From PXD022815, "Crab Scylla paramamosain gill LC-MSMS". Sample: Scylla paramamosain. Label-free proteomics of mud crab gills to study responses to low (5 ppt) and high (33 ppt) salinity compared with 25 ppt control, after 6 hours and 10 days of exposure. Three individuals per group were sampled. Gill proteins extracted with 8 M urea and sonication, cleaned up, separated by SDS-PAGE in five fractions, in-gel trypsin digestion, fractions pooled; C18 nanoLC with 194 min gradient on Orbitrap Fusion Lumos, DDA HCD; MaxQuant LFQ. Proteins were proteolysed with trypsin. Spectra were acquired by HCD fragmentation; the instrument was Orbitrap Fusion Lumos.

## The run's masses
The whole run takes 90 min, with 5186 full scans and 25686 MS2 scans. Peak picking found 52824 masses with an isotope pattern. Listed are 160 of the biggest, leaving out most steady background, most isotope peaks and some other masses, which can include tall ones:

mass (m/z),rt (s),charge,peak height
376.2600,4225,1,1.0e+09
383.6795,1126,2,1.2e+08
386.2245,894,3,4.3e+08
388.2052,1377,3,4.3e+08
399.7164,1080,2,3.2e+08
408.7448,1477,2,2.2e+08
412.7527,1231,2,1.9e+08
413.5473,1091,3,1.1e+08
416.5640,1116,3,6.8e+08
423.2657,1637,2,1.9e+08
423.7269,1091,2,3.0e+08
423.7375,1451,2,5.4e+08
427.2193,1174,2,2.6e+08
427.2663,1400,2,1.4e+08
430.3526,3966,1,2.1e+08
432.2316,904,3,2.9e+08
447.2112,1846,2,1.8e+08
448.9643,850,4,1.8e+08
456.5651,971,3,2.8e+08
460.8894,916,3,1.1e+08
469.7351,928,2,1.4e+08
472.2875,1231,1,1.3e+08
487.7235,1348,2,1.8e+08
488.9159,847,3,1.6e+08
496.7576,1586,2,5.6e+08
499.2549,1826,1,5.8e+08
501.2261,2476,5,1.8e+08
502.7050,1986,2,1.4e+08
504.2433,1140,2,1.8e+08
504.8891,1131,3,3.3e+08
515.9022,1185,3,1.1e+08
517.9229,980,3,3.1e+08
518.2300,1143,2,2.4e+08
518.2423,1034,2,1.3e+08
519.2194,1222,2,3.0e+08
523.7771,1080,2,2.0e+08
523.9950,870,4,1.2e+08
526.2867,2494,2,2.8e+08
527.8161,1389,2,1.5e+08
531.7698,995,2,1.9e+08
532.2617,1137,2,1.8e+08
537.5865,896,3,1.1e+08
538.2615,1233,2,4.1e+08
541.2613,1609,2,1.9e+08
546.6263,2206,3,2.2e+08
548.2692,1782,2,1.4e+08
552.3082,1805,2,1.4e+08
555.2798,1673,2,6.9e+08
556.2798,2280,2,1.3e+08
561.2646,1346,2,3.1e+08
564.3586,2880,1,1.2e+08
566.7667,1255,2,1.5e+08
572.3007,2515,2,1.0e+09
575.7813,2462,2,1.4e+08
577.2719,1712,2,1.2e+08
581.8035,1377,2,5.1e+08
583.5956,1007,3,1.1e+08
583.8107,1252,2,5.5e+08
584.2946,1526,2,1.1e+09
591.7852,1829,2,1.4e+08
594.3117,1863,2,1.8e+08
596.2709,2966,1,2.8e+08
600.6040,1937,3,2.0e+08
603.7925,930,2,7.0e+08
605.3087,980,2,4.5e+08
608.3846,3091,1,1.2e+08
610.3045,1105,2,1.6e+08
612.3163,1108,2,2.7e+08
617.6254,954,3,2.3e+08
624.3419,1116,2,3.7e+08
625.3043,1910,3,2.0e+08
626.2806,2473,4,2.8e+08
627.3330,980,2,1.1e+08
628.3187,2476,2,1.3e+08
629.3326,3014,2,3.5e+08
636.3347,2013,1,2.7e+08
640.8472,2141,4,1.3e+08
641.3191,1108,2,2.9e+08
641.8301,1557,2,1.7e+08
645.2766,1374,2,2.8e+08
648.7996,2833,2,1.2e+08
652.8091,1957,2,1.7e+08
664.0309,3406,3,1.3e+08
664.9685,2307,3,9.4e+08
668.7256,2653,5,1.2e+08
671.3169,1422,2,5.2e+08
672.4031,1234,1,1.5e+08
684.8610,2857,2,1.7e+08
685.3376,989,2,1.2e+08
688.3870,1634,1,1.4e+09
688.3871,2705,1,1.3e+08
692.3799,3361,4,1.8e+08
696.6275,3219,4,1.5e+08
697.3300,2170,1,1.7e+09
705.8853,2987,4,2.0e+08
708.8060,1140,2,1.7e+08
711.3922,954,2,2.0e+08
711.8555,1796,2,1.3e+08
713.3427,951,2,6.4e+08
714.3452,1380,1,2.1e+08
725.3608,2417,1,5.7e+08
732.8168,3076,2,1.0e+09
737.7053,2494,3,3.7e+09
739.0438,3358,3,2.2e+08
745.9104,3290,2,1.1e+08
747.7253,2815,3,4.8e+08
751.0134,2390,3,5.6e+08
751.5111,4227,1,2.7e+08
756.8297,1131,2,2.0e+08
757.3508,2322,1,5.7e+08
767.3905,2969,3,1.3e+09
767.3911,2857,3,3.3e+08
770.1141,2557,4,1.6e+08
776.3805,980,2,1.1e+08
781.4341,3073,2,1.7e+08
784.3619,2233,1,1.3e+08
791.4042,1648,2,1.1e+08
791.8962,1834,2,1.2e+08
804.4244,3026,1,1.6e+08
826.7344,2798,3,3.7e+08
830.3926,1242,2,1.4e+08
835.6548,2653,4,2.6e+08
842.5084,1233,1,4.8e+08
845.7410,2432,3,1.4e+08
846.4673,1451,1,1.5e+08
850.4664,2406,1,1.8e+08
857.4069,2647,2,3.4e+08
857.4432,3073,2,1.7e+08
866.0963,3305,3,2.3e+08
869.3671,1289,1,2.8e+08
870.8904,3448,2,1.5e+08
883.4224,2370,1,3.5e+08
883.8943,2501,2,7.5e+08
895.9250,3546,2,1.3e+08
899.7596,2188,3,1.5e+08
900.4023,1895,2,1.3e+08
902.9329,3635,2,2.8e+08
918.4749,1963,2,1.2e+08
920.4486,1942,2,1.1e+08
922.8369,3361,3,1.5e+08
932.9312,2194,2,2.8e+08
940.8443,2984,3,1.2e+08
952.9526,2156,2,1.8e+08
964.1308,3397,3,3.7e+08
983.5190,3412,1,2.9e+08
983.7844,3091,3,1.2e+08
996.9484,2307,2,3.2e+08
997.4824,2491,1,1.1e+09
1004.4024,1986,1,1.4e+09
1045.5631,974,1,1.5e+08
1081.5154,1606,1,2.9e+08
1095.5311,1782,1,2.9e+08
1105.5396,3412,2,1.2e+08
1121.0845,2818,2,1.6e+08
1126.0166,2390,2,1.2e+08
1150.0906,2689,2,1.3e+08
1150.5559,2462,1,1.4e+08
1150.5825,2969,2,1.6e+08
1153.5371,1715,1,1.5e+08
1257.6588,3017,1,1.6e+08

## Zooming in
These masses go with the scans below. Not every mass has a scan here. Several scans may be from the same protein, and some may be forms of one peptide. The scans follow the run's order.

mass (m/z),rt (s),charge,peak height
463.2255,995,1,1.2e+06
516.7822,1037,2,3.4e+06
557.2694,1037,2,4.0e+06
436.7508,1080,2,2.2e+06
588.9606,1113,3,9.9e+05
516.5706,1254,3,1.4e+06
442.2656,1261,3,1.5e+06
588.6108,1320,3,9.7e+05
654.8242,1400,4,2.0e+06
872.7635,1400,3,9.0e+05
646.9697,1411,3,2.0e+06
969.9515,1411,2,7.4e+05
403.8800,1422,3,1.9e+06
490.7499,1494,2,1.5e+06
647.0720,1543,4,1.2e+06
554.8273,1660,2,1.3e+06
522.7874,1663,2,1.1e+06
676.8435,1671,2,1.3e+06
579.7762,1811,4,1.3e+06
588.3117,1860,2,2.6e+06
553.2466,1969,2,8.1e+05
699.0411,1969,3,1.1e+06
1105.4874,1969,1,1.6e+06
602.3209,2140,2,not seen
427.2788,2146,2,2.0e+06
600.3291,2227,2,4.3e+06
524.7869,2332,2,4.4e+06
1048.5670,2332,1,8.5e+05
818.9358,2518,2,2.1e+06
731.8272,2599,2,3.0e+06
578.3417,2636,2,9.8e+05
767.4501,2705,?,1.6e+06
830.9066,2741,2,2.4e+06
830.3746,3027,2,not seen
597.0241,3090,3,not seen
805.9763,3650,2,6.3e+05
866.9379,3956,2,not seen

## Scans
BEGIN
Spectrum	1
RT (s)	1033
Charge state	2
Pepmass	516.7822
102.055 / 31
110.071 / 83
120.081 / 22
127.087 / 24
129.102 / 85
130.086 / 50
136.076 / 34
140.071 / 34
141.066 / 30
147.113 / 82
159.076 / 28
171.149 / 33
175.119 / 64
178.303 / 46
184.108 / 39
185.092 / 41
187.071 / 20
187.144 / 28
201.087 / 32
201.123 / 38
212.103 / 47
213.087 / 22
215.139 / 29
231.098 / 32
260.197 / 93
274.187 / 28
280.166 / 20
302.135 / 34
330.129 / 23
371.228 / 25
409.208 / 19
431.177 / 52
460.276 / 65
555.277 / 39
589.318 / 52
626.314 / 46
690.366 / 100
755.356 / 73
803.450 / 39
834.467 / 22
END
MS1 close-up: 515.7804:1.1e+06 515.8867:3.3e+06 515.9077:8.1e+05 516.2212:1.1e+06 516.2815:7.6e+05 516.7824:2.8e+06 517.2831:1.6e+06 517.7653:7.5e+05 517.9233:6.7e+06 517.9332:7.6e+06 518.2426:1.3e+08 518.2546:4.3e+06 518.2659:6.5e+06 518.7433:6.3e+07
What each peak is: 102.055 imm(E) | 129.102 y1-H2O | 130.086 y1-NH3 | 147.113 y1 | 187.144 int(TL-CO) | 201.087 int(EA) | 212.103 b2-H2O | 213.087 b2-NH3 | 215.139 int(TL) | 231.098 int(TE) | 260.197 y2 | 302.135 int(TEA) | 330.129 int(EAE) | 371.228 y3-H2O | 431.177 int(TEAE) | 460.276 y4 | 555.277 b5-H2O | 589.318 y5 | 626.314 b6-H2O | 690.366 y6 | 755.356 b7-H2O | 803.450 y7
Suggested sequence: QTLTEAEIK
Confidence: very strong, 99%

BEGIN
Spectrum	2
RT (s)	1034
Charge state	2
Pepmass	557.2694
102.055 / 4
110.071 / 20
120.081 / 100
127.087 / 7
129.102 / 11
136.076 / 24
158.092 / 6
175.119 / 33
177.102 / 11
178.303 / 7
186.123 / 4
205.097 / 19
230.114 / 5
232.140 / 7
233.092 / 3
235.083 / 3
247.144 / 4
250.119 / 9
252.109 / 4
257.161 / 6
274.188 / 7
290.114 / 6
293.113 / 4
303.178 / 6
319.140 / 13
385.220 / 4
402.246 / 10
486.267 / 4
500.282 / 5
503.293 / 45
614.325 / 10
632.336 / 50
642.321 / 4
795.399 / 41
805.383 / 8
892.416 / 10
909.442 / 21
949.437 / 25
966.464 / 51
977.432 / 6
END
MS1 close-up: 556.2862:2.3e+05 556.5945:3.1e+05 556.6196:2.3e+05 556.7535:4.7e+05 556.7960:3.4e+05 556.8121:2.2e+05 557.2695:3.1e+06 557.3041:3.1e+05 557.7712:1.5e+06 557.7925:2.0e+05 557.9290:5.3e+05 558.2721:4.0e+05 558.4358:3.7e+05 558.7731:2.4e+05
What each peak is: 102.055 imm(E) | 120.081 imm(F) | 136.076 imm(Y) | 158.092 y1-NH3 | 175.119 y1 | 177.102 a2 | 205.097 b2 | 230.114 int(TQ) | 257.161 y2-NH3 | 274.188 y2 | 293.113 int(YE) | 319.140 b3 | 385.220 y3-NH3 | 402.246 y3 | 486.267 y4-NH3 | 503.293 y4 | 614.325 y5-H2O | 632.336 y5 | 795.399 y6 | 892.416 y7-NH3 | 909.442 y7 | 949.437 y8-NH3 | 966.464 y8
Suggested sequence: FGNYETQVR
Confidence: very strong, 99%

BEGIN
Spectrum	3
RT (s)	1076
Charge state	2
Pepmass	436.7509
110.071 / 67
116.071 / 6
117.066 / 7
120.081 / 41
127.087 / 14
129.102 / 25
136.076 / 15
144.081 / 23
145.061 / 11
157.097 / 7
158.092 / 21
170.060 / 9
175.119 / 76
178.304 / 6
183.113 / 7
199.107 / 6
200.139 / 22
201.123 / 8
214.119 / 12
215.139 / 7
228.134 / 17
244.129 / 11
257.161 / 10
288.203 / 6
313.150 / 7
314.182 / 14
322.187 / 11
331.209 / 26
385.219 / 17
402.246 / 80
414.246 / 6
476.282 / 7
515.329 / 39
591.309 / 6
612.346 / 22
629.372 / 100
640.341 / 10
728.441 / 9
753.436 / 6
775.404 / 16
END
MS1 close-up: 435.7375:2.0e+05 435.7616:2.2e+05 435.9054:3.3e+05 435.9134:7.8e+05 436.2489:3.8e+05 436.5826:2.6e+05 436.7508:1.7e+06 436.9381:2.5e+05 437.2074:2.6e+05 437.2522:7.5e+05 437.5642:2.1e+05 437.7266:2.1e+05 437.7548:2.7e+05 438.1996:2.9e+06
What each peak is: 117.066 a2 | 129.102 int(GV-CO) | 145.061 b2 | 157.097 int(GV) | 158.092 y1-NH3 | 175.119 y1 | 200.139 int(NI-CO) | 214.119 int(VN) | 228.134 int(NI) | 244.129 b3 | 257.161 y2-NH3 | 314.182 y3-NH3 | 331.209 y3 | 385.219 y4-NH3 | 402.246 y4 | 515.329 y5 | 612.346 y6-NH3 | 629.372 y6 | 728.441 y7
Suggested sequence: SGVNIAGVR
Confidence: very strong, 99%

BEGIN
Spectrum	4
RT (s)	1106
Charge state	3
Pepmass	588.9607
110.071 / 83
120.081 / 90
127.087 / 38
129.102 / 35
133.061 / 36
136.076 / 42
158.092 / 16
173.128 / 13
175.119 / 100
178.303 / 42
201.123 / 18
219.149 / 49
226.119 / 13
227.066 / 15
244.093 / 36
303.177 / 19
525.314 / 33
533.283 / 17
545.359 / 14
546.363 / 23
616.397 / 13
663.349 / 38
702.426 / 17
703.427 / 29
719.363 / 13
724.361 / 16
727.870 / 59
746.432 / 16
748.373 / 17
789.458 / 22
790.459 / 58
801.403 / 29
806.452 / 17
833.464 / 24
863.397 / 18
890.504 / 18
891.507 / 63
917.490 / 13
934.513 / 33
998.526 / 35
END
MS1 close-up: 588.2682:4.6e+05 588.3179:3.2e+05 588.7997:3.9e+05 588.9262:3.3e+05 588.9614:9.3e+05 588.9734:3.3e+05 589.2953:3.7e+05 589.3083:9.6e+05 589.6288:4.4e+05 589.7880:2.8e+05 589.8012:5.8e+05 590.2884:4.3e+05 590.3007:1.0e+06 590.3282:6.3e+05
What each peak is: 120.081 imm(F) | 158.092 y1-NH3 | 175.119 y1 | 219.149 a2 | 663.349 y5 | 998.526 y9-CH4SO
Suggested sequence: VFEGNRPTNSIM(ox)VER
Confidence: weak, 40%
Close rivals: none of these, weak, 60%

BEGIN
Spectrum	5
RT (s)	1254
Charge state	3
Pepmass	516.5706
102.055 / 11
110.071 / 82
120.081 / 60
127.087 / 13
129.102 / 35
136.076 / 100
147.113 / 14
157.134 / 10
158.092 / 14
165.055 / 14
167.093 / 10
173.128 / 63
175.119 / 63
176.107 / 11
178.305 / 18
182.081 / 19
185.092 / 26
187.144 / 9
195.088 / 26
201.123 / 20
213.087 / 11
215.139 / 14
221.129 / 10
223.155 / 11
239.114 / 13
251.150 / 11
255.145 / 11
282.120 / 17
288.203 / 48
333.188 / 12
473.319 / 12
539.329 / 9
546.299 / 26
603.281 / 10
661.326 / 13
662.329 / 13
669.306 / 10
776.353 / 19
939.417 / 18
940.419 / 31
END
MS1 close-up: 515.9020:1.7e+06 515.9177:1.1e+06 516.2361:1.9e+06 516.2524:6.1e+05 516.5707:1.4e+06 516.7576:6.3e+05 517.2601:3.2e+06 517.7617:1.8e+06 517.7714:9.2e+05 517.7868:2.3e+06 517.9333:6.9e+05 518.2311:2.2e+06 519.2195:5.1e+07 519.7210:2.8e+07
What each peak is: 102.055 imm(E) | 110.071 imm(H) | 120.081 imm(F) | 129.102 y1-H2O | 147.113 y1 | 173.128 a2 | 201.123 b2
Suggested sequence: SLFTDDDNNEHLK
Confidence: weak, 60%
Close rivals: none of these, weak, 40%

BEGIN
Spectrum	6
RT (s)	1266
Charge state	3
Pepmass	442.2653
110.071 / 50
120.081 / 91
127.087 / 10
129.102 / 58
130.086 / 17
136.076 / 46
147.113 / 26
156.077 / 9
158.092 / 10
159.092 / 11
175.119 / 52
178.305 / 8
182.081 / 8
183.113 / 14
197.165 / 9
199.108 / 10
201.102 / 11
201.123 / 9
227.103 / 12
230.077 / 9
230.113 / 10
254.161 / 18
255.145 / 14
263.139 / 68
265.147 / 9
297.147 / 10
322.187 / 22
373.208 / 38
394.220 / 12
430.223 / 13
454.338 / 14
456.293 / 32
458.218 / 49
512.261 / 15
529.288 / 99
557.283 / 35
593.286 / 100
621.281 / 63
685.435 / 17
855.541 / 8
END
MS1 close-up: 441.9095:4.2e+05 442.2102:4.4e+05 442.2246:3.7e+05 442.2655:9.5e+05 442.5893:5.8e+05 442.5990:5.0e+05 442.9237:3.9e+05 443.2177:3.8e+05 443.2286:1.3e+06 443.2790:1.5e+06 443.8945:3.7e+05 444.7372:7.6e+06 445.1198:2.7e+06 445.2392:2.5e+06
What each peak is: 129.102 y1-H2O | 130.086 y1-NH3 | 147.113 y1 | 373.208 y3 | 454.338 b4
Suggested sequence: KLVLLAEGQPEK
Confidence: strong, 90%

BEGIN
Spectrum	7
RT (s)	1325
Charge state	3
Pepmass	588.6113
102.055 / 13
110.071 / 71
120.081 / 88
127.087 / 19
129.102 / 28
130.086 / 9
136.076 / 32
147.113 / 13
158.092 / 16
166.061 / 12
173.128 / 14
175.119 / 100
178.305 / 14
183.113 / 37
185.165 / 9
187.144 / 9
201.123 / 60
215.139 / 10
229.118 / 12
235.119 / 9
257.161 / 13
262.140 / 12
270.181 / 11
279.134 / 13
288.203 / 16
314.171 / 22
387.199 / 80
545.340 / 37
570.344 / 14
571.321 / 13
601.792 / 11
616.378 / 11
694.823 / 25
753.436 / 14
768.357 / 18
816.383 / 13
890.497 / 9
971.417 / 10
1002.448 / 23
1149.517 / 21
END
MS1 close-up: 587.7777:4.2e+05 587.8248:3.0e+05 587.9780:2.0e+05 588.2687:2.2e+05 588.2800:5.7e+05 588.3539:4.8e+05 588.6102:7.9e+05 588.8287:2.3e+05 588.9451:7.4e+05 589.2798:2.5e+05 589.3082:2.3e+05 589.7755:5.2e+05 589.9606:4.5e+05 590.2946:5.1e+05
What each peak is: 102.055 a1 | 120.081 imm(F) | 158.092 y1-NH3 | 175.119 y1 | 187.144 int(TL-CO) | 201.123 a2 | 215.139 int(TL) | 229.118 b2 | 387.199 y3 | 601.792 y10^2 | 694.823 y12^2 | 768.357 y13^2 | 971.417 y8-NH3 | 1002.448 b9-NH3
Suggested sequence: EVFGETLNESRDPDR
Confidence: strong, 90%

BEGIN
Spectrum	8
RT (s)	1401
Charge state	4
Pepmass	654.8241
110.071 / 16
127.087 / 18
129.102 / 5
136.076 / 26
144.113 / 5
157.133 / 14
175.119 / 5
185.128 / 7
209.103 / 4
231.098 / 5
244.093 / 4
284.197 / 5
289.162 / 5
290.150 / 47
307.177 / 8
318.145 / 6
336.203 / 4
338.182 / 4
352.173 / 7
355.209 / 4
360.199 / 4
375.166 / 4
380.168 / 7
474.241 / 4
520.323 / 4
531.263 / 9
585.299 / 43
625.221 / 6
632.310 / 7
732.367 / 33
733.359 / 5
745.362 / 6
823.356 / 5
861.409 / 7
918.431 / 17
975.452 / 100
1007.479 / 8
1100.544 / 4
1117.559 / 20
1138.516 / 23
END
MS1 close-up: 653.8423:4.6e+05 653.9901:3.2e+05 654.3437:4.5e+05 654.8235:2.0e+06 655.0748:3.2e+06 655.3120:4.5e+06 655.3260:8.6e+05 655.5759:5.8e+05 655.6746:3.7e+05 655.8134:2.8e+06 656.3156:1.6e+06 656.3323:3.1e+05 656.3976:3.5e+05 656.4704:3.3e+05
What each peak is: 110.071 imm(H) | 157.133 a2 | 175.119 y1 | 185.128 b2 | 284.197 b3 | 289.162 y3 | 336.203 int(VVH) | 360.199 y4 | 474.241 y5 | 520.323 b5 | 531.263 y6 | 632.310 y7 | 733.359 y8 | 1007.479 b10 | 1117.559 y12
Suggested sequence: AIVVHAGEDDLGAGGHPSSLTTGNAGGR
Confidence: strong, 90%

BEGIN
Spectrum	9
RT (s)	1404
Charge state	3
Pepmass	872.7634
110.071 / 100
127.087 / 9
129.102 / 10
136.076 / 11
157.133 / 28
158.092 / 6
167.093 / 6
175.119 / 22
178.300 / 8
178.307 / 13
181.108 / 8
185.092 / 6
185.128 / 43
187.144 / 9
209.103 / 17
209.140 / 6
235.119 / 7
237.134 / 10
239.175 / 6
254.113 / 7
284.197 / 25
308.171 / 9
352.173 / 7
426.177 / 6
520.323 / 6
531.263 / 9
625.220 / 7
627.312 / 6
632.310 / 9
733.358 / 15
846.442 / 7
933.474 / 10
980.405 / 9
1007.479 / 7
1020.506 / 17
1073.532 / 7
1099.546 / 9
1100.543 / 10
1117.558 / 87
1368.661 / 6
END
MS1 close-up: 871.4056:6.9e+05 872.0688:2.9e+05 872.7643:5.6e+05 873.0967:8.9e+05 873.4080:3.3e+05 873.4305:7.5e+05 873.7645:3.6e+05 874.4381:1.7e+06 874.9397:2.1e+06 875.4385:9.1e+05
Same neutral mass as scan 8, at another charge and at about the same time. The peaks in common include that scan's b3, b5, b10, y1, y6, y7, y8 and y12.
What each peak is: 110.071 imm(H) | 157.133 a2 | 158.092 y1-NH3 | 175.119 y1 | 181.108 int(HA-CO) | 185.092 int(PS) | 185.128 b2 | 209.103 int(HA) | 209.140 int(VH-CO) | 235.119 int(HP) | 237.134 int(VH) | 284.197 b3 | 308.171 int(VHA) | 520.323 b5 | 531.263 y6 | 632.310 y7 | 733.358 y8 | 846.442 y9 | 933.474 y10 | 1007.479 b10 | 1020.506 y11 | 1099.546 y12-H2O | 1100.543 y12-H2O+i | 1117.558 y12 | 1368.661 y15
Suggested sequence: AIVVHAGEDDLGAGGHPSSLTTGNAGGR
Confidence: strong, 90%

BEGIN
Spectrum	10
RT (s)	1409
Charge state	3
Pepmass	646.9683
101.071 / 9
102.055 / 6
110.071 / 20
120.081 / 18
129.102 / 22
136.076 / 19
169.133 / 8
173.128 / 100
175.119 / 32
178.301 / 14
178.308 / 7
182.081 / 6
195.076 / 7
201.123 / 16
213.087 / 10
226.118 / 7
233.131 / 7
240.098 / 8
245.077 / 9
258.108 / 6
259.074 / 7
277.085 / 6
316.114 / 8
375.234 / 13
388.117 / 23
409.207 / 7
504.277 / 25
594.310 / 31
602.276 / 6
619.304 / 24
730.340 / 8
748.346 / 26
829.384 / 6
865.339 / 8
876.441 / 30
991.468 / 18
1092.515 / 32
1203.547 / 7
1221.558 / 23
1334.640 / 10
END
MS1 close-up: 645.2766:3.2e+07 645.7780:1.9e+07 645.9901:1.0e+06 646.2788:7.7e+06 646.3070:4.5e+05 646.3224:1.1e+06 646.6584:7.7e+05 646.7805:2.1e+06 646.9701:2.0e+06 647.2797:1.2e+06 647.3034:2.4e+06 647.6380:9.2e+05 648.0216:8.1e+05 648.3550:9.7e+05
What each peak is: 101.071 imm(Q) | 102.055 imm(E) | 173.128 a2 | 175.119 y1 | 201.123 b2 | 240.098 int(QE-H2O) | 245.077 int(ED) | 258.108 int(QE) | 259.074 int(EM(ox)-H2O) | 277.085 int(EM(ox)) | 375.234 y3 | 504.277 y4 | 602.276 y5-NH3 | 619.304 y5 | 730.340 y6-H2O | 748.346 y6 | 876.441 y7 | 991.468 y8 | 1092.515 y9 | 1203.547 y10-H2O | 1221.558 y10 | 1334.640 y11
Suggested sequence: SLQEM(ox)IETDKEDESLR
Confidence: very strong, 99%

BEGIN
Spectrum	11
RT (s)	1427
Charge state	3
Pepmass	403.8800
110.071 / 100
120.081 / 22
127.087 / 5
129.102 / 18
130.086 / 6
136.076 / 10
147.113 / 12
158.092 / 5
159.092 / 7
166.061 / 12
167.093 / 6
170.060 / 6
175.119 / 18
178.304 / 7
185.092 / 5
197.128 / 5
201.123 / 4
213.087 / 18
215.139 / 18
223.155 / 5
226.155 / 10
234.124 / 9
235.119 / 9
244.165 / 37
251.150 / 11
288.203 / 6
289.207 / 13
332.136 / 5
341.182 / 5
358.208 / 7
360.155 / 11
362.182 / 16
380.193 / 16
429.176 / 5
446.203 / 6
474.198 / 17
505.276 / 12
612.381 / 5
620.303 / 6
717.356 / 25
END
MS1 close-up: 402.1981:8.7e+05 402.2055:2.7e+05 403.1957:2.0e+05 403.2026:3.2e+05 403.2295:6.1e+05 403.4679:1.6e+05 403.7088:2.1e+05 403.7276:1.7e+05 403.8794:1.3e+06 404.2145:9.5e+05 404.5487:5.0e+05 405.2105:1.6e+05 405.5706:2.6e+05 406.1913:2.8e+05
What each peak is: 110.071 imm(H) | 120.081 imm(F) | 129.102 y1-H2O | 130.086 y1-NH3 | 147.113 y1 | 185.092 int(PD-CO) | 213.087 int(PD) | 215.139 a2 | 223.155 int(IH-CO) | 226.155 y2-H2O | 235.119 int(HP) | 244.165 y2 | 251.150 int(IH) | 341.182 y3-NH3 | 358.208 y3 | 360.155 int(PDF) | 362.182 int(EIH-H2O) | 380.193 int(EIH) | 474.198 int(PDFN) | 505.276 y4 | 620.303 y5 | 717.356 y6
Suggested sequence: IEIHPDFNPK
Confidence: strong, 95%

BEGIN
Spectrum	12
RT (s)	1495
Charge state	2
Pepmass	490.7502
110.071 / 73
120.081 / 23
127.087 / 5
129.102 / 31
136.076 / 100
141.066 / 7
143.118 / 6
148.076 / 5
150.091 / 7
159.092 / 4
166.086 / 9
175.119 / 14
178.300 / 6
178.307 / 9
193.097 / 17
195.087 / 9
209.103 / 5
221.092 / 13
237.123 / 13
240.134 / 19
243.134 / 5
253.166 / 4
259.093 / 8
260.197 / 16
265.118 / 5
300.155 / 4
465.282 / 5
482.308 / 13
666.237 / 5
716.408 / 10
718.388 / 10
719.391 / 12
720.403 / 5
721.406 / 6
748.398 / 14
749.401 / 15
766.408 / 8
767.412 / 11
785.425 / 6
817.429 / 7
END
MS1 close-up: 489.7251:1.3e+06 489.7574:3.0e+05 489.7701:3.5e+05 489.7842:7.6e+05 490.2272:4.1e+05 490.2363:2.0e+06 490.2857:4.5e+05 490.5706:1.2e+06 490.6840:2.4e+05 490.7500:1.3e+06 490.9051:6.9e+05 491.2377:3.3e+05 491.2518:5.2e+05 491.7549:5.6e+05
What each peak is: 136.076 imm(Y) | 193.097 a2 | 221.092 b2 | 260.197 y2 | 300.155 int(GLE) | 817.429 y7
Suggested sequence: YGLEEEKL
Confidence: strong, 90%

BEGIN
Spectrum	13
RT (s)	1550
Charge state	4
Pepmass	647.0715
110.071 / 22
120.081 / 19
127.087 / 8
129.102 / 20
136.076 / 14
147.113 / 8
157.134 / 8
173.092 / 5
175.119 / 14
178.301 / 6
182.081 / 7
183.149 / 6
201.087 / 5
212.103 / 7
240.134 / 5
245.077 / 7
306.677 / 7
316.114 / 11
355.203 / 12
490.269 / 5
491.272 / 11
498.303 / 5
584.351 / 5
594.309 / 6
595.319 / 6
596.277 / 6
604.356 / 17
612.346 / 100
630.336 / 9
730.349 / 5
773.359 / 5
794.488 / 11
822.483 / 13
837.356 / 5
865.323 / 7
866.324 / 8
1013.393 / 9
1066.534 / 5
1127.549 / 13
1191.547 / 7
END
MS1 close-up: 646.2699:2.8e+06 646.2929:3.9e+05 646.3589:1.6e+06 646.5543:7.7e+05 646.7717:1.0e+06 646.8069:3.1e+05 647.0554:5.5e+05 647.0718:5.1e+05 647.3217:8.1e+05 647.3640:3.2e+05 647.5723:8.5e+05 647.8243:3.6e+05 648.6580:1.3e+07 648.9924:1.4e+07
What each peak is: 110.071 imm(H) | 127.087 b2-NH3^2 | 129.102 y1-H2O | 136.076 imm(Y) | 147.113 y1 | 173.092 int(TA) | 201.087 int(AE) | 212.103 int(NP) | 245.077 int(ED) | 306.677 b5^2 | 316.114 int(AED) | 355.203 b6^2 | 498.303 b4 | 584.351 a5 | 595.319 b5-NH3 | 596.277 y9^2 | 612.346 b5 | 773.359 y6-CH4SO | 794.488 a7 | 822.483 b7 | 837.356 y6 | 1127.549 y9-CH4SO | 1191.547 y9
Suggested sequence: LRDLNPLVGTAEDPEKYNEM(ox)HK
Confidence: strong, 90%

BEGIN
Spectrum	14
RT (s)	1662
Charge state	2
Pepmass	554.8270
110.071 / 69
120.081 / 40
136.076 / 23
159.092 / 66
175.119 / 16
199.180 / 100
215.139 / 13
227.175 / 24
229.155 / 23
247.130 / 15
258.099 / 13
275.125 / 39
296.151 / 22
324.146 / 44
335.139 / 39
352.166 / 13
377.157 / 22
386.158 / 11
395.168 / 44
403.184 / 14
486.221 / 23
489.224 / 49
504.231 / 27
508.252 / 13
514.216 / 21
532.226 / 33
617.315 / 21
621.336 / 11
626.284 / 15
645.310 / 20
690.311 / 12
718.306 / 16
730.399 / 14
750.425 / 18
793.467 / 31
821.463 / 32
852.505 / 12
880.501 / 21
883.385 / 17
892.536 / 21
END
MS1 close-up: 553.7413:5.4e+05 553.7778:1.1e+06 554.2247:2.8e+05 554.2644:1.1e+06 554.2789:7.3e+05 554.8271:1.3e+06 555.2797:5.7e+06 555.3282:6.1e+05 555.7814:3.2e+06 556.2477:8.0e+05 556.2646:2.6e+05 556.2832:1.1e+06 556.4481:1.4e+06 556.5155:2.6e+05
What each peak is: none made
Suggested sequence: no reliable match

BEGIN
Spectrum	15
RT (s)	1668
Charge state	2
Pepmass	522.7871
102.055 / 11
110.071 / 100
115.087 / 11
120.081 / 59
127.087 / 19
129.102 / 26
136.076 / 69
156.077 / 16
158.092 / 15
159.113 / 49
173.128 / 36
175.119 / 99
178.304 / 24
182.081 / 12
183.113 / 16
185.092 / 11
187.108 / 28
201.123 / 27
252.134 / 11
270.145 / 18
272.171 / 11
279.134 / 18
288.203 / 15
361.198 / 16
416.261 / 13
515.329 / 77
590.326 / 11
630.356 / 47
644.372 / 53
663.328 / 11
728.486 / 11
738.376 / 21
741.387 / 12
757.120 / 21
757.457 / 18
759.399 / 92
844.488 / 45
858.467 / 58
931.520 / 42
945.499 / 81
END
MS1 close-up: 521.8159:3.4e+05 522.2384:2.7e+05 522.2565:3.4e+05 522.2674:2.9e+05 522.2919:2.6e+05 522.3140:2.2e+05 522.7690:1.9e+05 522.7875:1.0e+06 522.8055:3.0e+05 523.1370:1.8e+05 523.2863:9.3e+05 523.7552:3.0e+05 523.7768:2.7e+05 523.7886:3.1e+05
What each peak is: 158.092 y1-NH3 | 159.113 a2 | 175.119 y1 | 187.108 b2 | 288.203 y2 | 416.261 y3 | 515.329 y4 | 630.356 y5 | 858.467 y7 | 945.499 y8
Suggested sequence: VSLDDVQLR
Confidence: very strong, 99%

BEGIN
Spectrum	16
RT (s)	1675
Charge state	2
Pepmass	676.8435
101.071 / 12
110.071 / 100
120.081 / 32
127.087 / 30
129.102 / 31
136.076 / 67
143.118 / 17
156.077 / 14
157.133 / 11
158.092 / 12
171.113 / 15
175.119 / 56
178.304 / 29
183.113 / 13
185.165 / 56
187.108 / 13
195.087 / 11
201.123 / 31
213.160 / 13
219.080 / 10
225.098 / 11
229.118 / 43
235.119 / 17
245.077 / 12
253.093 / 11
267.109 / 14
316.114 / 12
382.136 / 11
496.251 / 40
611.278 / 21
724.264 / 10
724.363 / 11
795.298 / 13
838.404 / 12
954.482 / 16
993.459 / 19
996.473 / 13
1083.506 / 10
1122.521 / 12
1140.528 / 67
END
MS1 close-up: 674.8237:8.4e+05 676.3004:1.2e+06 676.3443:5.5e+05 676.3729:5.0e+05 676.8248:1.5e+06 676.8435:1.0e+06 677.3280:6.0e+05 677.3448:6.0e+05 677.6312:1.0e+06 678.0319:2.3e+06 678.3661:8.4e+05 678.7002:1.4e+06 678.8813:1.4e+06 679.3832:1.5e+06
What each peak is: 120.081 imm(F) | 185.165 a2 | 213.160 b2 | 496.251 y4 | 611.278 y5 | 724.363 y6 | 838.404 y7 | 996.473 y9 | 1083.506 y10 | 1122.521 y11-H2O | 1140.528 y11
Suggested sequence: VIGSGTNLDSSRF
Confidence: very strong, 99%

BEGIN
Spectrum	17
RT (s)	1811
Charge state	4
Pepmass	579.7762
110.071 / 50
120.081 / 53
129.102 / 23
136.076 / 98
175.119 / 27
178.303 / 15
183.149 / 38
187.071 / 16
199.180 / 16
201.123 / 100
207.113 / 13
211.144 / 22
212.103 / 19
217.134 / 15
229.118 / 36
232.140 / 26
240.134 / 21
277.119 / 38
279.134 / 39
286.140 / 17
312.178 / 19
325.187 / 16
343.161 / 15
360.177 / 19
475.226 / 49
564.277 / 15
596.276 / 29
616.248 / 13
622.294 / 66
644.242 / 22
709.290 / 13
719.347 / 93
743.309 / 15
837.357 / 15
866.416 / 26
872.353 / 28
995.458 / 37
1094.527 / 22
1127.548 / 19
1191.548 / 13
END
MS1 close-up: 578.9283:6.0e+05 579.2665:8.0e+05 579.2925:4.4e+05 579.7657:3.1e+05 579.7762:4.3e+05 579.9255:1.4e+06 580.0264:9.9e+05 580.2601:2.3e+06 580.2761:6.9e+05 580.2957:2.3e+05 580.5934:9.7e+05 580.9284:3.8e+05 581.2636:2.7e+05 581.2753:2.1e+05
Against scan 13, the neutral mass is about 269.18 Da lighter. Recurring here: that scan's y6, y9 and y9^2. Shifted by that mass: that scan's b4 to 229.118 (b2 here), b5 to 343.161 (b3 here).
What each peak is: 110.071 imm(H) | 129.102 y1-H2O | 136.076 imm(Y) | 201.123 a2 | 229.118 b2 | 325.187 int(LNP) | 343.161 b3 | 564.277 y9-CH4SO^2 | 596.276 y9^2 | 837.357 y6 | 1127.548 y9-CH4SO | 1191.548 y9
Suggested sequence: DLNPLVGTAEDPEKYNEM(ox)HK
Confidence: weak, 60%
Close rivals: none of these, weak, 40%
Probably mixed in: YDNNHVEFPFNEGR, charge 3, m/z 579.93; its peaks: 175.119 y1 | 232.140 y2 | 475.226 y4 | 622.294 y5 | 644.242 b5 | 719.347 y6 | 743.309 b6 | 866.416 y7 | 872.353 b7 | 995.458 y8 | 1094.527 y9

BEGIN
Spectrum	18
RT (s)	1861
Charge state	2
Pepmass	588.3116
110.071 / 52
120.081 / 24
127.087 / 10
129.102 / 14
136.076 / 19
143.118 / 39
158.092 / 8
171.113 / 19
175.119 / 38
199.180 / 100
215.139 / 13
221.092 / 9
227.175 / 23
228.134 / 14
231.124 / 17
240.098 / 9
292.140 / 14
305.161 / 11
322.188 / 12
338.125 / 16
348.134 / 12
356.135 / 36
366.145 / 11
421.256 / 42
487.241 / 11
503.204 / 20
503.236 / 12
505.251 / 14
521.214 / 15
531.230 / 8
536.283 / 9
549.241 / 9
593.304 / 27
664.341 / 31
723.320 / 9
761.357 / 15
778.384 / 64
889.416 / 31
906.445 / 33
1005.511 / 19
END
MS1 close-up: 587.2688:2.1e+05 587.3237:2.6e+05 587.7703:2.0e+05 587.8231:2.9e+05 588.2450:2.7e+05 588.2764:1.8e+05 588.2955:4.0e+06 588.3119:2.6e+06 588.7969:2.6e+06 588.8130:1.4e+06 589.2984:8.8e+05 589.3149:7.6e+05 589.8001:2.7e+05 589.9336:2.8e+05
What each peak is: 120.081 imm(F) | 143.118 a2 | 158.092 y1-NH3 | 171.113 b2 | 175.119 y1 | 228.134 int(VQ) | 305.161 y2-NH3 | 322.188 y2 | 421.256 y3 | 536.283 y4 | 593.304 y5 | 664.341 y6 | 761.357 y7-NH3 | 778.384 y7 | 889.416 y8-NH3 | 906.445 y8 | 1005.511 y9
Suggested sequence: GIVQNAGDVFR
Confidence: very strong, 99%

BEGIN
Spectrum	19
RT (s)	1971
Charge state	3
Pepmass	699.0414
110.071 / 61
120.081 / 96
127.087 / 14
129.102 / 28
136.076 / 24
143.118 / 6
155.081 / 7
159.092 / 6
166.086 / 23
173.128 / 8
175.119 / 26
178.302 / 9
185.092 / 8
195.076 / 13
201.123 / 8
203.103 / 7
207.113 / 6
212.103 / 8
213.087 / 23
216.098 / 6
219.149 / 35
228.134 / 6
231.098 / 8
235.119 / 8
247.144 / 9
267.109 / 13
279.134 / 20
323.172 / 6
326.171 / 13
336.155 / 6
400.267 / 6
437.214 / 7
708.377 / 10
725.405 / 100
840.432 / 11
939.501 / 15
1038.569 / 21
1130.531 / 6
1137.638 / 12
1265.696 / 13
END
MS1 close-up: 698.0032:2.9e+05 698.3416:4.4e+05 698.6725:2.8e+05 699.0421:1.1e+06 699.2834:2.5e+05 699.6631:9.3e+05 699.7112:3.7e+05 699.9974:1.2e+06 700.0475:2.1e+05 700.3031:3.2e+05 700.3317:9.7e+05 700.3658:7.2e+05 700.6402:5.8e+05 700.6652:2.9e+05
What each peak is: 175.119 y1 | 203.103 a2 | 213.087 b2-H2O | 228.134 int(GAV) | 231.098 b2 | 326.171 b3-H2O | 400.267 y3 | 708.377 y6-NH3 | 725.405 y6 | 840.432 y7 | 939.501 y8 | 1038.569 y9 | 1137.638 y10 | 1265.696 y12
Suggested sequence: ETLLGSSAAGAVVVDPNNPKR
Confidence: strong, 90%

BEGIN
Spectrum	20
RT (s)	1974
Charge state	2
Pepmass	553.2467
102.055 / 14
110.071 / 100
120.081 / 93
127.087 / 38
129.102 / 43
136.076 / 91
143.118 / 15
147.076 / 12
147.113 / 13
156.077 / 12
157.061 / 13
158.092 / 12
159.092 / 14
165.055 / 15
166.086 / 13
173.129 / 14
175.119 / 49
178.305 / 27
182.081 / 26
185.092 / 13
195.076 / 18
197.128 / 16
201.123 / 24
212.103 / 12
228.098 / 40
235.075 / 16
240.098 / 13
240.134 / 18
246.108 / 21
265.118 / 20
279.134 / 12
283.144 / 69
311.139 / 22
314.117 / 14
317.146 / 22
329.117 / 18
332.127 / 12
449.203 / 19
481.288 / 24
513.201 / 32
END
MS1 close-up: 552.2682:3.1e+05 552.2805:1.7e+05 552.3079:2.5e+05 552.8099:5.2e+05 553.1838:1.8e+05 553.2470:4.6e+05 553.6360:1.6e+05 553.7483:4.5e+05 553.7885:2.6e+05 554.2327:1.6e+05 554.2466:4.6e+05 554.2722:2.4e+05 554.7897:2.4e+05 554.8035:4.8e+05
What each peak is: 136.076 imm(Y) | 147.076 a2 | 157.061 b2-H2O | 182.081 y1 | 228.098 b3-H2O | 246.108 b3 | 265.118 y2-CH4SO | 314.117 int(PSM(ox)-H2O) | 317.146 b4 | 329.117 y2 | 332.127 int(PSM(ox)) | 449.203 y4-CH4SO | 513.201 y4
Suggested sequence: SSAALYPSM(ox)Y
Confidence: very strong, 99%

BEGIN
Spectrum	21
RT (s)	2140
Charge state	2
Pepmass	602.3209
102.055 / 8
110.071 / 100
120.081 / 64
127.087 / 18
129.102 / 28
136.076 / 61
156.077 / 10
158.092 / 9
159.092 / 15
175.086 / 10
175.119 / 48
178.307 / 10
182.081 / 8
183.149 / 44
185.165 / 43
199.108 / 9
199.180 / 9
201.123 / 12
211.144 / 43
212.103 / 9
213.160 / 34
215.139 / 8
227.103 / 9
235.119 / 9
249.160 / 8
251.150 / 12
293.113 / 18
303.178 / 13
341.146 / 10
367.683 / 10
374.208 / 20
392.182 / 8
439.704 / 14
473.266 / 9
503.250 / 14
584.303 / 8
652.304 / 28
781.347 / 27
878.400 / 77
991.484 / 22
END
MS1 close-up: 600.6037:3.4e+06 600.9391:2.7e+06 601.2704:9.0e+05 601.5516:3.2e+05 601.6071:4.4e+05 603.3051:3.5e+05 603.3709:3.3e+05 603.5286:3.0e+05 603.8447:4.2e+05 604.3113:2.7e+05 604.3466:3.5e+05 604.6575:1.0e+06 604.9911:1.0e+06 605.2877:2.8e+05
What each peak is: 102.055 imm(E) | 120.081 imm(F) | 158.092 y1-NH3 | 175.119 y1 | 185.165 a2 | 213.160 b2 | 341.146 int(PEN) | 439.704 y7^2 | 652.304 y5 | 781.347 y6 | 878.400 y7 | 991.484 y8
Suggested sequence: LVLPENFSER
Confidence: very strong, 99%

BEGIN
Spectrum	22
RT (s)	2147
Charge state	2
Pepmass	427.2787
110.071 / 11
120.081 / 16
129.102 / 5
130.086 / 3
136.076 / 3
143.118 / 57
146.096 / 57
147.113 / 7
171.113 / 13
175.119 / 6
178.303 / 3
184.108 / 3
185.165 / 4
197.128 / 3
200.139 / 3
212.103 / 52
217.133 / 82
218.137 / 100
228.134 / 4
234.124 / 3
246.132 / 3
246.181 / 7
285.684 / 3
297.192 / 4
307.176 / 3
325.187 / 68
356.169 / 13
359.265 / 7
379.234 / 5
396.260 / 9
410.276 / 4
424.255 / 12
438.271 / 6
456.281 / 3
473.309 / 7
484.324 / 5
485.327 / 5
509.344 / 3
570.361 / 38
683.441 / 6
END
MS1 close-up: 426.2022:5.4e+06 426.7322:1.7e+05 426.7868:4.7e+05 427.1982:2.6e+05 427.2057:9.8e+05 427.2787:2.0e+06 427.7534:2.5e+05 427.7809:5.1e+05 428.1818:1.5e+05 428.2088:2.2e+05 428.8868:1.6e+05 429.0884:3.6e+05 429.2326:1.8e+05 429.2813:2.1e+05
What each peak is: 129.102 y1-H2O | 130.086 y1-NH3 | 143.118 a2 | 147.113 y1 | 171.113 b2 | 246.181 y2 | 285.684 y5^2 | 325.187 int(IPN) | 359.265 y3 | 424.255 int(PNLV) | 438.271 int(IIPN) | 456.281 y4-NH3 | 473.309 y4 | 570.361 y5 | 683.441 y6
Suggested sequence: GIIPNLVK
Confidence: very strong, 99%

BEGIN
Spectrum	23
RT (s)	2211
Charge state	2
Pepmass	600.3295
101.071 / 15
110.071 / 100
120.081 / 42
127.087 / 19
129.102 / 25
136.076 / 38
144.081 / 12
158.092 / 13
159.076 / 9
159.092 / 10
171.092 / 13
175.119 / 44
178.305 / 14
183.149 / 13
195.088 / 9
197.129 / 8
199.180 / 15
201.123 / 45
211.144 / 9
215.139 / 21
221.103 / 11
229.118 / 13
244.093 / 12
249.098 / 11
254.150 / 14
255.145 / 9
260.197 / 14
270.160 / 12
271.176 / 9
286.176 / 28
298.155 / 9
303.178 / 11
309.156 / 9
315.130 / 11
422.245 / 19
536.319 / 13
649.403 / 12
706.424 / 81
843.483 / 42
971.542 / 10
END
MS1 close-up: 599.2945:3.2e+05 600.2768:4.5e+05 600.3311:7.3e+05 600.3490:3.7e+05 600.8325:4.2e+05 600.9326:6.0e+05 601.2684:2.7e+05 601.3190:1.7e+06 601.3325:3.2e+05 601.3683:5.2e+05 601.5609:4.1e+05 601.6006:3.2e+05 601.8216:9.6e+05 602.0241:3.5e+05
What each peak is: 101.071 imm(Q) | 110.071 imm(H) | 120.081 imm(F) | 158.092 y1-NH3 | 175.119 y1 | 195.088 int(HG) | 197.129 int(LT-H2O) | 201.123 a2 | 215.139 int(LT) | 229.118 b2 | 271.176 y2-NH3 | 422.245 y7^2 | 536.319 y4 | 649.403 y5 | 706.424 y6 | 843.483 y7 | 971.542 y8
Suggested sequence: DLQHGLTFLR
Confidence: very strong, 99%

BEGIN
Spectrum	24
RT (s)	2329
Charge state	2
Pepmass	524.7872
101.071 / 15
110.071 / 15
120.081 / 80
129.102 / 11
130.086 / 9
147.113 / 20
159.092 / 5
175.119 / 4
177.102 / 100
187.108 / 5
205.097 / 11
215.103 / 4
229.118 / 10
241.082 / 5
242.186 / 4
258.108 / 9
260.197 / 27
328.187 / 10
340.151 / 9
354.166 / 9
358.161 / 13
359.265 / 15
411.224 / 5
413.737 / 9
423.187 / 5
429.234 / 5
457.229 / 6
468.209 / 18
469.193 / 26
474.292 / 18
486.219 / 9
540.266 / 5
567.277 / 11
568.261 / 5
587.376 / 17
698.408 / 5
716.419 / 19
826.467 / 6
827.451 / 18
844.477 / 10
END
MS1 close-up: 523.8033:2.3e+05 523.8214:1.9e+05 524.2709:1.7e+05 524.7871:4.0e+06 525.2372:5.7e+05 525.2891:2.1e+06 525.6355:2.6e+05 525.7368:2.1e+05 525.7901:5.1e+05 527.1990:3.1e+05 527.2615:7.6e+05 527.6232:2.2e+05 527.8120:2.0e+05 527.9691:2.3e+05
What each peak is: 101.071 imm(Q) | 120.081 imm(F) | 129.102 y1-H2O | 130.086 y1-NH3 | 147.113 y1 | 177.102 a2 | 187.108 int(DV-CO) | 205.097 b2 | 215.103 int(DV) | 229.118 int(LD) | 242.186 y2-H2O | 258.108 int(QE) | 260.197 y2 | 328.187 int(LDV) | 340.151 int(ELD-H2O) | 358.161 int(ELD) | 359.265 y3 | 413.737 y7-H2O^2 | 457.229 int(ELDV) | 474.292 y4 | 486.219 int(QELD) | 587.376 y5 | 698.408 y6-H2O | 716.419 y6 | 826.467 y7-H2O | 827.451 y7-NH3 | 844.477 y7
Suggested sequence: GFQELDVLK
Confidence: very strong, 99%

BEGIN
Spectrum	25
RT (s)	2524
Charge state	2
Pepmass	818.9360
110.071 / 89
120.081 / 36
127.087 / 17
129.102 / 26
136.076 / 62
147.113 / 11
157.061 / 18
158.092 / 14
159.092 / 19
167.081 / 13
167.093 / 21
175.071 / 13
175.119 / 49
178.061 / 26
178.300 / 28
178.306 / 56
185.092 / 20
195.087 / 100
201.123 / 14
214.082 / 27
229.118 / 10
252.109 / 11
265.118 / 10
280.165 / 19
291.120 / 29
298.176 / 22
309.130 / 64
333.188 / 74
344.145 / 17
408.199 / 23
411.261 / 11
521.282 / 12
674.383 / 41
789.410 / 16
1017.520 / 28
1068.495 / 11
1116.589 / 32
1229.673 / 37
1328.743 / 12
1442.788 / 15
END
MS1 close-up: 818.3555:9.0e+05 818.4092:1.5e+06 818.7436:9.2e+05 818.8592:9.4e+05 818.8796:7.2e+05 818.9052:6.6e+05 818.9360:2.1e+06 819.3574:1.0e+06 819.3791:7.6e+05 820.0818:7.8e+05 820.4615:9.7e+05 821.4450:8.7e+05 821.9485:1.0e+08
What each peak is: 110.071 imm(H) | 158.092 y1-NH3 | 167.093 a2 | 175.119 y1 | 195.087 b2 | 201.123 int(VE-CO) | 229.118 int(VE) | 252.109 int(HN) | 291.120 b3-H2O | 309.130 b3 | 333.188 y3 | 344.145 int(VED) | 408.199 b4 | 521.282 b5 | 674.383 y6 | 789.410 y7 | 1017.520 y9 | 1116.589 y10 | 1229.673 y11 | 1328.743 y12 | 1442.788 y13
Suggested sequence: GHNVLVVEDIIDTGR
Confidence: very strong, 99%

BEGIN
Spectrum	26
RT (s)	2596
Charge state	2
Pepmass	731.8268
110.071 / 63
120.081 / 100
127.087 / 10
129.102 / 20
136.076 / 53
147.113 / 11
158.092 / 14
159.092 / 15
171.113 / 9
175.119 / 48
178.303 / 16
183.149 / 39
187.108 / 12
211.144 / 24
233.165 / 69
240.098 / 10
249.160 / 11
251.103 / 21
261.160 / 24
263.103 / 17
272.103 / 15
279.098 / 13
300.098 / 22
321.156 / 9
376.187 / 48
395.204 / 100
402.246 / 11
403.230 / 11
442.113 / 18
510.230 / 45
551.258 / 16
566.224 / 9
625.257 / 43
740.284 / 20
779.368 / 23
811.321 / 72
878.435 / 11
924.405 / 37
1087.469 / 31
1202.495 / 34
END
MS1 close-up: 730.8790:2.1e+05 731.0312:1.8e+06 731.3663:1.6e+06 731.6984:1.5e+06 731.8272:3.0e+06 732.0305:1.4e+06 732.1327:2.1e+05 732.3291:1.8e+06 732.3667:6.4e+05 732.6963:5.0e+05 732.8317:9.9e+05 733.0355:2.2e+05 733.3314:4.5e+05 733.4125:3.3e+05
What each peak is: 120.081 imm(F) | 136.076 imm(Y) | 158.092 y1-NH3 | 175.119 y1 | 233.165 a2 | 251.103 int(DY-CO) | 261.160 b2 | 263.103 int(FD) | 279.098 int(DY) | 321.156 y2-NH3 | 376.187 b3 | 395.204 y3 | 510.230 y4 | 625.257 y5 | 740.284 y6 | 811.321 y7 | 924.405 y8 | 1087.469 y9 | 1202.495 y10
Suggested sequence: LFDYIADDDGYR
Confidence: very strong, 99%

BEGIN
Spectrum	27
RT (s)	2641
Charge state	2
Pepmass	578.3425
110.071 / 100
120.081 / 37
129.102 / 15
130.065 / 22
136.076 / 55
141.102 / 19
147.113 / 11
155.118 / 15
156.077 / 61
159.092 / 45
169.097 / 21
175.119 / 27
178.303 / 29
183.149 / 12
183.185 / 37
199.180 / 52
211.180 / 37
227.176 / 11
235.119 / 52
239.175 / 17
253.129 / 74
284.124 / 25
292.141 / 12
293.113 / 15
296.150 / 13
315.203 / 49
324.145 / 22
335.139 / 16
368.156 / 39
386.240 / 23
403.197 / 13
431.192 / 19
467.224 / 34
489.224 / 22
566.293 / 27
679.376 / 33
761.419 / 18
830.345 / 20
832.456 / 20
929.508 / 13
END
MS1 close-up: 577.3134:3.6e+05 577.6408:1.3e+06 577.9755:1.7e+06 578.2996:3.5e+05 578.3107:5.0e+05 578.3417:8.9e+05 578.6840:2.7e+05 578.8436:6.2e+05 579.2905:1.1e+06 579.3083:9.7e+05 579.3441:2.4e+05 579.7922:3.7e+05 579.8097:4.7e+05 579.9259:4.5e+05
What each peak is: 120.081 imm(F) | 129.102 y1-H2O | 147.113 y1 | 199.180 a2 | 227.176 b2 | 315.203 y3 | 386.240 y4 | 761.419 y7 | 832.456 y8 | 929.508 y9
Suggested sequence: LIPADFIAPAK
Confidence: very strong, 99%

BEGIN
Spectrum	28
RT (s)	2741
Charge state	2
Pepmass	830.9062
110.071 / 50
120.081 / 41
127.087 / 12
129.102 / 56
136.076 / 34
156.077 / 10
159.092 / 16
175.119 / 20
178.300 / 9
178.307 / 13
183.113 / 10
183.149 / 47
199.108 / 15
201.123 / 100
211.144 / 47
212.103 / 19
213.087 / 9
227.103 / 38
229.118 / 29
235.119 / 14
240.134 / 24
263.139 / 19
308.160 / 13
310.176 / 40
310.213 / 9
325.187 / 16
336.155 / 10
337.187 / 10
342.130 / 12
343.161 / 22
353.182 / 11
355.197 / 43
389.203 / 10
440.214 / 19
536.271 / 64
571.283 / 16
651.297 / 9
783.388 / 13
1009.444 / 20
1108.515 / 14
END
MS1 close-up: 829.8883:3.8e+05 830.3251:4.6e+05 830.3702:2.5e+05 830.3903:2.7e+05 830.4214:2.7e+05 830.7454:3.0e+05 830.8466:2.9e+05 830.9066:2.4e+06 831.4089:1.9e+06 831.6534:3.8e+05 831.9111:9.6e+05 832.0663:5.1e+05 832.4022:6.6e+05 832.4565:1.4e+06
What each peak is: 136.076 imm(Y) | 201.123 a2 | 229.118 b2 | 310.176 y2 | 310.213 int(PLV) | 325.187 int(LNP) | 337.187 int(PEK-H2O) | 342.130 int(EDP) | 343.161 b3 | 355.197 int(PEK) | 440.214 b4 | 536.271 y4 | 651.297 y5 | 1009.444 y9 | 1108.515 y10
Suggested sequence: DLNPLVGTAEDPEKY
Confidence: very strong, 99%

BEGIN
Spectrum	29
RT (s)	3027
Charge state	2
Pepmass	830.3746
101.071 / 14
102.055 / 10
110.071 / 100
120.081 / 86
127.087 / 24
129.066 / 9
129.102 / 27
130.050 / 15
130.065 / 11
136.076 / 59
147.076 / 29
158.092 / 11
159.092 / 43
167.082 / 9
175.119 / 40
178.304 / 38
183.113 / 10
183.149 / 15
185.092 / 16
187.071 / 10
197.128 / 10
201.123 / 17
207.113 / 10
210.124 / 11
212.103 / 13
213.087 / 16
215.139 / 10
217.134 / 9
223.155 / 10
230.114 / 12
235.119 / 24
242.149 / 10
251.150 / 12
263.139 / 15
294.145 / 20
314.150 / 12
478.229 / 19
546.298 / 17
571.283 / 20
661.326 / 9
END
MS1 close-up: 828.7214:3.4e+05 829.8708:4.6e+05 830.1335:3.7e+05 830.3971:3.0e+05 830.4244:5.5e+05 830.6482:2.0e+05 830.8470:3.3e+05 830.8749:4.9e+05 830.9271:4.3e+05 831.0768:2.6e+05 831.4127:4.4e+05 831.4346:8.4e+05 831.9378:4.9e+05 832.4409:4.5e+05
What each peak is: none made
Suggested sequence: unidentified

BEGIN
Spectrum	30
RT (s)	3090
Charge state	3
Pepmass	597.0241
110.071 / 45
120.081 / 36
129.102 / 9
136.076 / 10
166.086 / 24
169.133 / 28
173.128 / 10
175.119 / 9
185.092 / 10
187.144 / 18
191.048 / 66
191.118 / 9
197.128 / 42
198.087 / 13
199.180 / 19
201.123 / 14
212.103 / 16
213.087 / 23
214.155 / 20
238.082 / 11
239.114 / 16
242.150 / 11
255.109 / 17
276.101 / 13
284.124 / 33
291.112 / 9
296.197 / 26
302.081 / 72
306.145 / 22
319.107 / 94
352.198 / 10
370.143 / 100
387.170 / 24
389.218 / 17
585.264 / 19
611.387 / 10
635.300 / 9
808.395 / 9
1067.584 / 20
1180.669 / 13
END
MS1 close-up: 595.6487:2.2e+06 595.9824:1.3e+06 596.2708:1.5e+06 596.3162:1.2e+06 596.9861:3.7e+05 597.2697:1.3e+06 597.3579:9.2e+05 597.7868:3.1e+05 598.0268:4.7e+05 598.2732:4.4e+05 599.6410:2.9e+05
What each peak is: 110.071 imm(H) | 129.102 y1-H2O | 173.128 a2 | 187.144 y3^2 | 201.123 b2 | 296.197 b3-H2O | 611.387 y5 | 1067.584 y10 | 1180.669 y11
Suggested sequence: LSLPVVLGENGVTHIIK
Confidence: strong, 85%
Close rivals: none of these, very weak, 15%

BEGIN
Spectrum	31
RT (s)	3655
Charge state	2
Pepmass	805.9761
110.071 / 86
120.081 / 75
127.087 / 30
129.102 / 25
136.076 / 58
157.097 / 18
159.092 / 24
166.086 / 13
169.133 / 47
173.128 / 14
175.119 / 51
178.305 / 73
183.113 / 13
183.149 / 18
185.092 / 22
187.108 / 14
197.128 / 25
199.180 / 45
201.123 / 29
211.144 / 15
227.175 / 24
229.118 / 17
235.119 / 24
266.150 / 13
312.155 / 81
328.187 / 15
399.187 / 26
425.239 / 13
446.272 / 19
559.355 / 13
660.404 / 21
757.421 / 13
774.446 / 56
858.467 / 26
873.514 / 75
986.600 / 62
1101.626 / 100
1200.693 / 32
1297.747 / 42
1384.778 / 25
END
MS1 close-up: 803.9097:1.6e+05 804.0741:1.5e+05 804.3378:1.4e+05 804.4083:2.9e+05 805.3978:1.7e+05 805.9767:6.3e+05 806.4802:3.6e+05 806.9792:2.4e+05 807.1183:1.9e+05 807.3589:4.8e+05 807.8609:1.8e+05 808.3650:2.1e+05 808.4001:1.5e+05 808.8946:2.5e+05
What each peak is: 157.097 int(SP-CO) | 169.133 int(PV-CO) | 173.128 int(LS-CO) | 175.119 y1 | 183.113 int(LS-H2O) | 185.092 int(SP) | 197.128 int(PV) | 199.180 a2 | 201.123 int(LS) | 227.175 b2 | 229.118 int(DI) | 312.155 int(PVD) | 328.187 int(VDI) | 399.187 int(SPVD) | 425.239 int(PVDI) | 446.272 y4 | 559.355 y5 | 660.404 y6 | 757.421 y7-NH3 | 774.446 y7 | 873.514 y8 | 986.600 y9 | 1101.626 y10 | 1200.693 y11 | 1297.747 y12 | 1384.778 y13
Suggested sequence: LLSPVDIVNTLGLTR
Confidence: very strong, 99%

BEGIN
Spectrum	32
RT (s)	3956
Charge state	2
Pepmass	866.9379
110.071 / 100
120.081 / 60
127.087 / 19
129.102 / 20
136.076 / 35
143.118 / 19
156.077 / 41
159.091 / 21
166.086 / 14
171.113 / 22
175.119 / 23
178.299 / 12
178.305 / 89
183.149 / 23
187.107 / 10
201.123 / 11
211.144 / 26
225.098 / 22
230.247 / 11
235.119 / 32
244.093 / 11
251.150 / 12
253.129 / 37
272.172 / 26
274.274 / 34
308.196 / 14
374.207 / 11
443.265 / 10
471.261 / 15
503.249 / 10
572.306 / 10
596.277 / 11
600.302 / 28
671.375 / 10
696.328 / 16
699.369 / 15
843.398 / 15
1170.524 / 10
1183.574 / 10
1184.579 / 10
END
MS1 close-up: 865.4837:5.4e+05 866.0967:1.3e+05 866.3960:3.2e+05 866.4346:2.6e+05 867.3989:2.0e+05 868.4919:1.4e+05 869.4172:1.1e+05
What each peak is: none made
Suggested sequence: not identified

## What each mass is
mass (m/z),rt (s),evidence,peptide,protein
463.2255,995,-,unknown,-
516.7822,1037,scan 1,QTLTEAEIK,L-lactate dehydrogenase (A0AAW0UXI5)
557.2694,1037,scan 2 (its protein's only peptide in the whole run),FGNYETQVR,TAR DNA-binding protein 43 (A0AAW0UEX8) (rests on one peptide)
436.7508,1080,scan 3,SGVNIAGVR,L-lactate dehydrogenase (A0AAW0UXI5)
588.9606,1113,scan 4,VFEGNRPTNSIM(ox)VER (only a guess),"Glucose-6-phosphate isomerase (A0AAW0TFS4), if the peptide is right"
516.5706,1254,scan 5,SLFTDDDNNEHLK (uncertain),"Rho GDP-dissociation inhibitor 3 (A0AAW0V6U8), if the peptide is right"
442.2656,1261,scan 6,KLVLLAEGQPEK,Rho GDP-dissociation inhibitor 3 (A0AAW0V6U8)
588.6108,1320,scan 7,EVFGETLNESRDPDR,Uncharacterized protein (A0AAW0UXI1)
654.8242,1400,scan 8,AIVVHAGEDDLGAGGHPSSLTTGNAGGR,superoxide dismutase (A0AAW0TTE9)
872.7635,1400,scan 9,AIVVHAGEDDLGAGGHPSSLTTGNAGGR,superoxide dismutase (A0AAW0TTE9)
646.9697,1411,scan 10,SLQEM(ox)IETDKEDESLR,Rho GDP-dissociation inhibitor 3 (A0AAW0V6U8)
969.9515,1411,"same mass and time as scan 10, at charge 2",SLQEM(ox)IETDKEDESLR,Rho GDP-dissociation inhibitor 3 (A0AAW0V6U8)
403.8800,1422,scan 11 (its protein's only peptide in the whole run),IEIHPDFNPK,Peptidase S1 domain-containing protein (A0AAW0TGC7) (rests on one peptide)
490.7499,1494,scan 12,YGLEEEKL,Translationally-controlled tumor protein homolog (A0AAW0U1H2)
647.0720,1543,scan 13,LRDLNPLVGTAEDPEKYNEM(ox)HK,L-lactate dehydrogenase (A0AAW0UXI5)
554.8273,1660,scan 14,unknown,-
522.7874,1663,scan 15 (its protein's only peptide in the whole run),VSLDDVQLR,GDP/GTP exchange factor Sec2 N-terminal domain-containing protein (A0AAW0SLF9) (rests on one peptide)
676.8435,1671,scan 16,VIGSGTNLDSSRF,L-lactate dehydrogenase (A0AAW0UXI5)
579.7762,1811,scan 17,DLNPLVGTAEDPEKYNEM(ox)HK (uncertain),"L-lactate dehydrogenase (A0AAW0UXI5), if the peptide is right"
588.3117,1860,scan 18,GIVQNAGDVFR,Hyaluronidase (A0AAW0TBH8)
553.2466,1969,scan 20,SSAALYPSM(ox)Y,Hyaluronidase (A0AAW0TBH8)
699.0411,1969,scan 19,ETLLGSSAAGAVVVDPNNPKR,Rho GDP-dissociation inhibitor 3 (A0AAW0V6U8)
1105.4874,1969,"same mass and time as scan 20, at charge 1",SSAALYPSM(ox)Y,Hyaluronidase (A0AAW0TBH8)
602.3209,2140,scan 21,LVLPENFSER,Uncharacterized protein (A0AAW0UXI1)
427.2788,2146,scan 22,GIIPNLVK,L-lactate dehydrogenase (A0AAW0UXI5)
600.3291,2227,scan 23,DLQHGLTFLR,L-lactate dehydrogenase (A0AAW0UXI5)
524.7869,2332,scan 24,GFQELDVLK,Glutathione peroxidase (A0AAW0TFT8)
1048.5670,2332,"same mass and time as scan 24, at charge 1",GFQELDVLK,Glutathione peroxidase (A0AAW0TFT8)
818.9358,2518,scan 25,GHNVLVVEDIIDTGR,Hypoxanthine phosphoribosyltransferase (A0AAW0TB21)
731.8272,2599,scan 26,LFDYIADDDGYR,Uncharacterized protein (A0AAW0U1Y2)
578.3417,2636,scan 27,LIPADFIAPAK,Glucose-6-phosphate isomerase (A0AAW0TFS4)
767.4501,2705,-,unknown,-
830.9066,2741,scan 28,DLNPLVGTAEDPEKY,L-lactate dehydrogenase (A0AAW0UXI5)
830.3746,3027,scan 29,unknown,-
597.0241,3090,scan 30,LSLPVVLGENGVTHIIK,L-lactate dehydrogenase (A0AAW0UXI5)
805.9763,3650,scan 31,LLSPVDIVNTLGLTR,Hyaluronidase (A0AAW0TBH8)
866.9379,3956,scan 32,unknown,-

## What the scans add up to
- Scans 1, 3, 13, 16, 22, 23, 28 and 30: 8 peptides of L-lactate dehydrogenase (O3P69_000461, A0AAW0UXI5). These scans cover residues 115-124, 170-177, 209-221, 253-283 and 340-365 of its 383 residues. Scan 17 may belong here too.
- Scans 6, 10 and 19: 3 peptides of Rho GDP-dissociation inhibitor 3 (O3P69_002348, A0AAW0V6U8). These scans cover residues 52-67, 71-91 and 96-107 of its 224 residues. Scan 5 may belong here too.
- Scans 7 and 21: 2 peptides of Uncharacterized protein (O3P69_000916, A0AAW0UXI1). These scans cover residues 182-191 and 269-283 of its 438 residues.
- Scans 18, 20 and 31: 3 peptides of Hyaluronidase (O3P69_016102, A0AAW0TBH8). These scans cover residues 145-155, 316-325 and 375-389 of its 478 residues.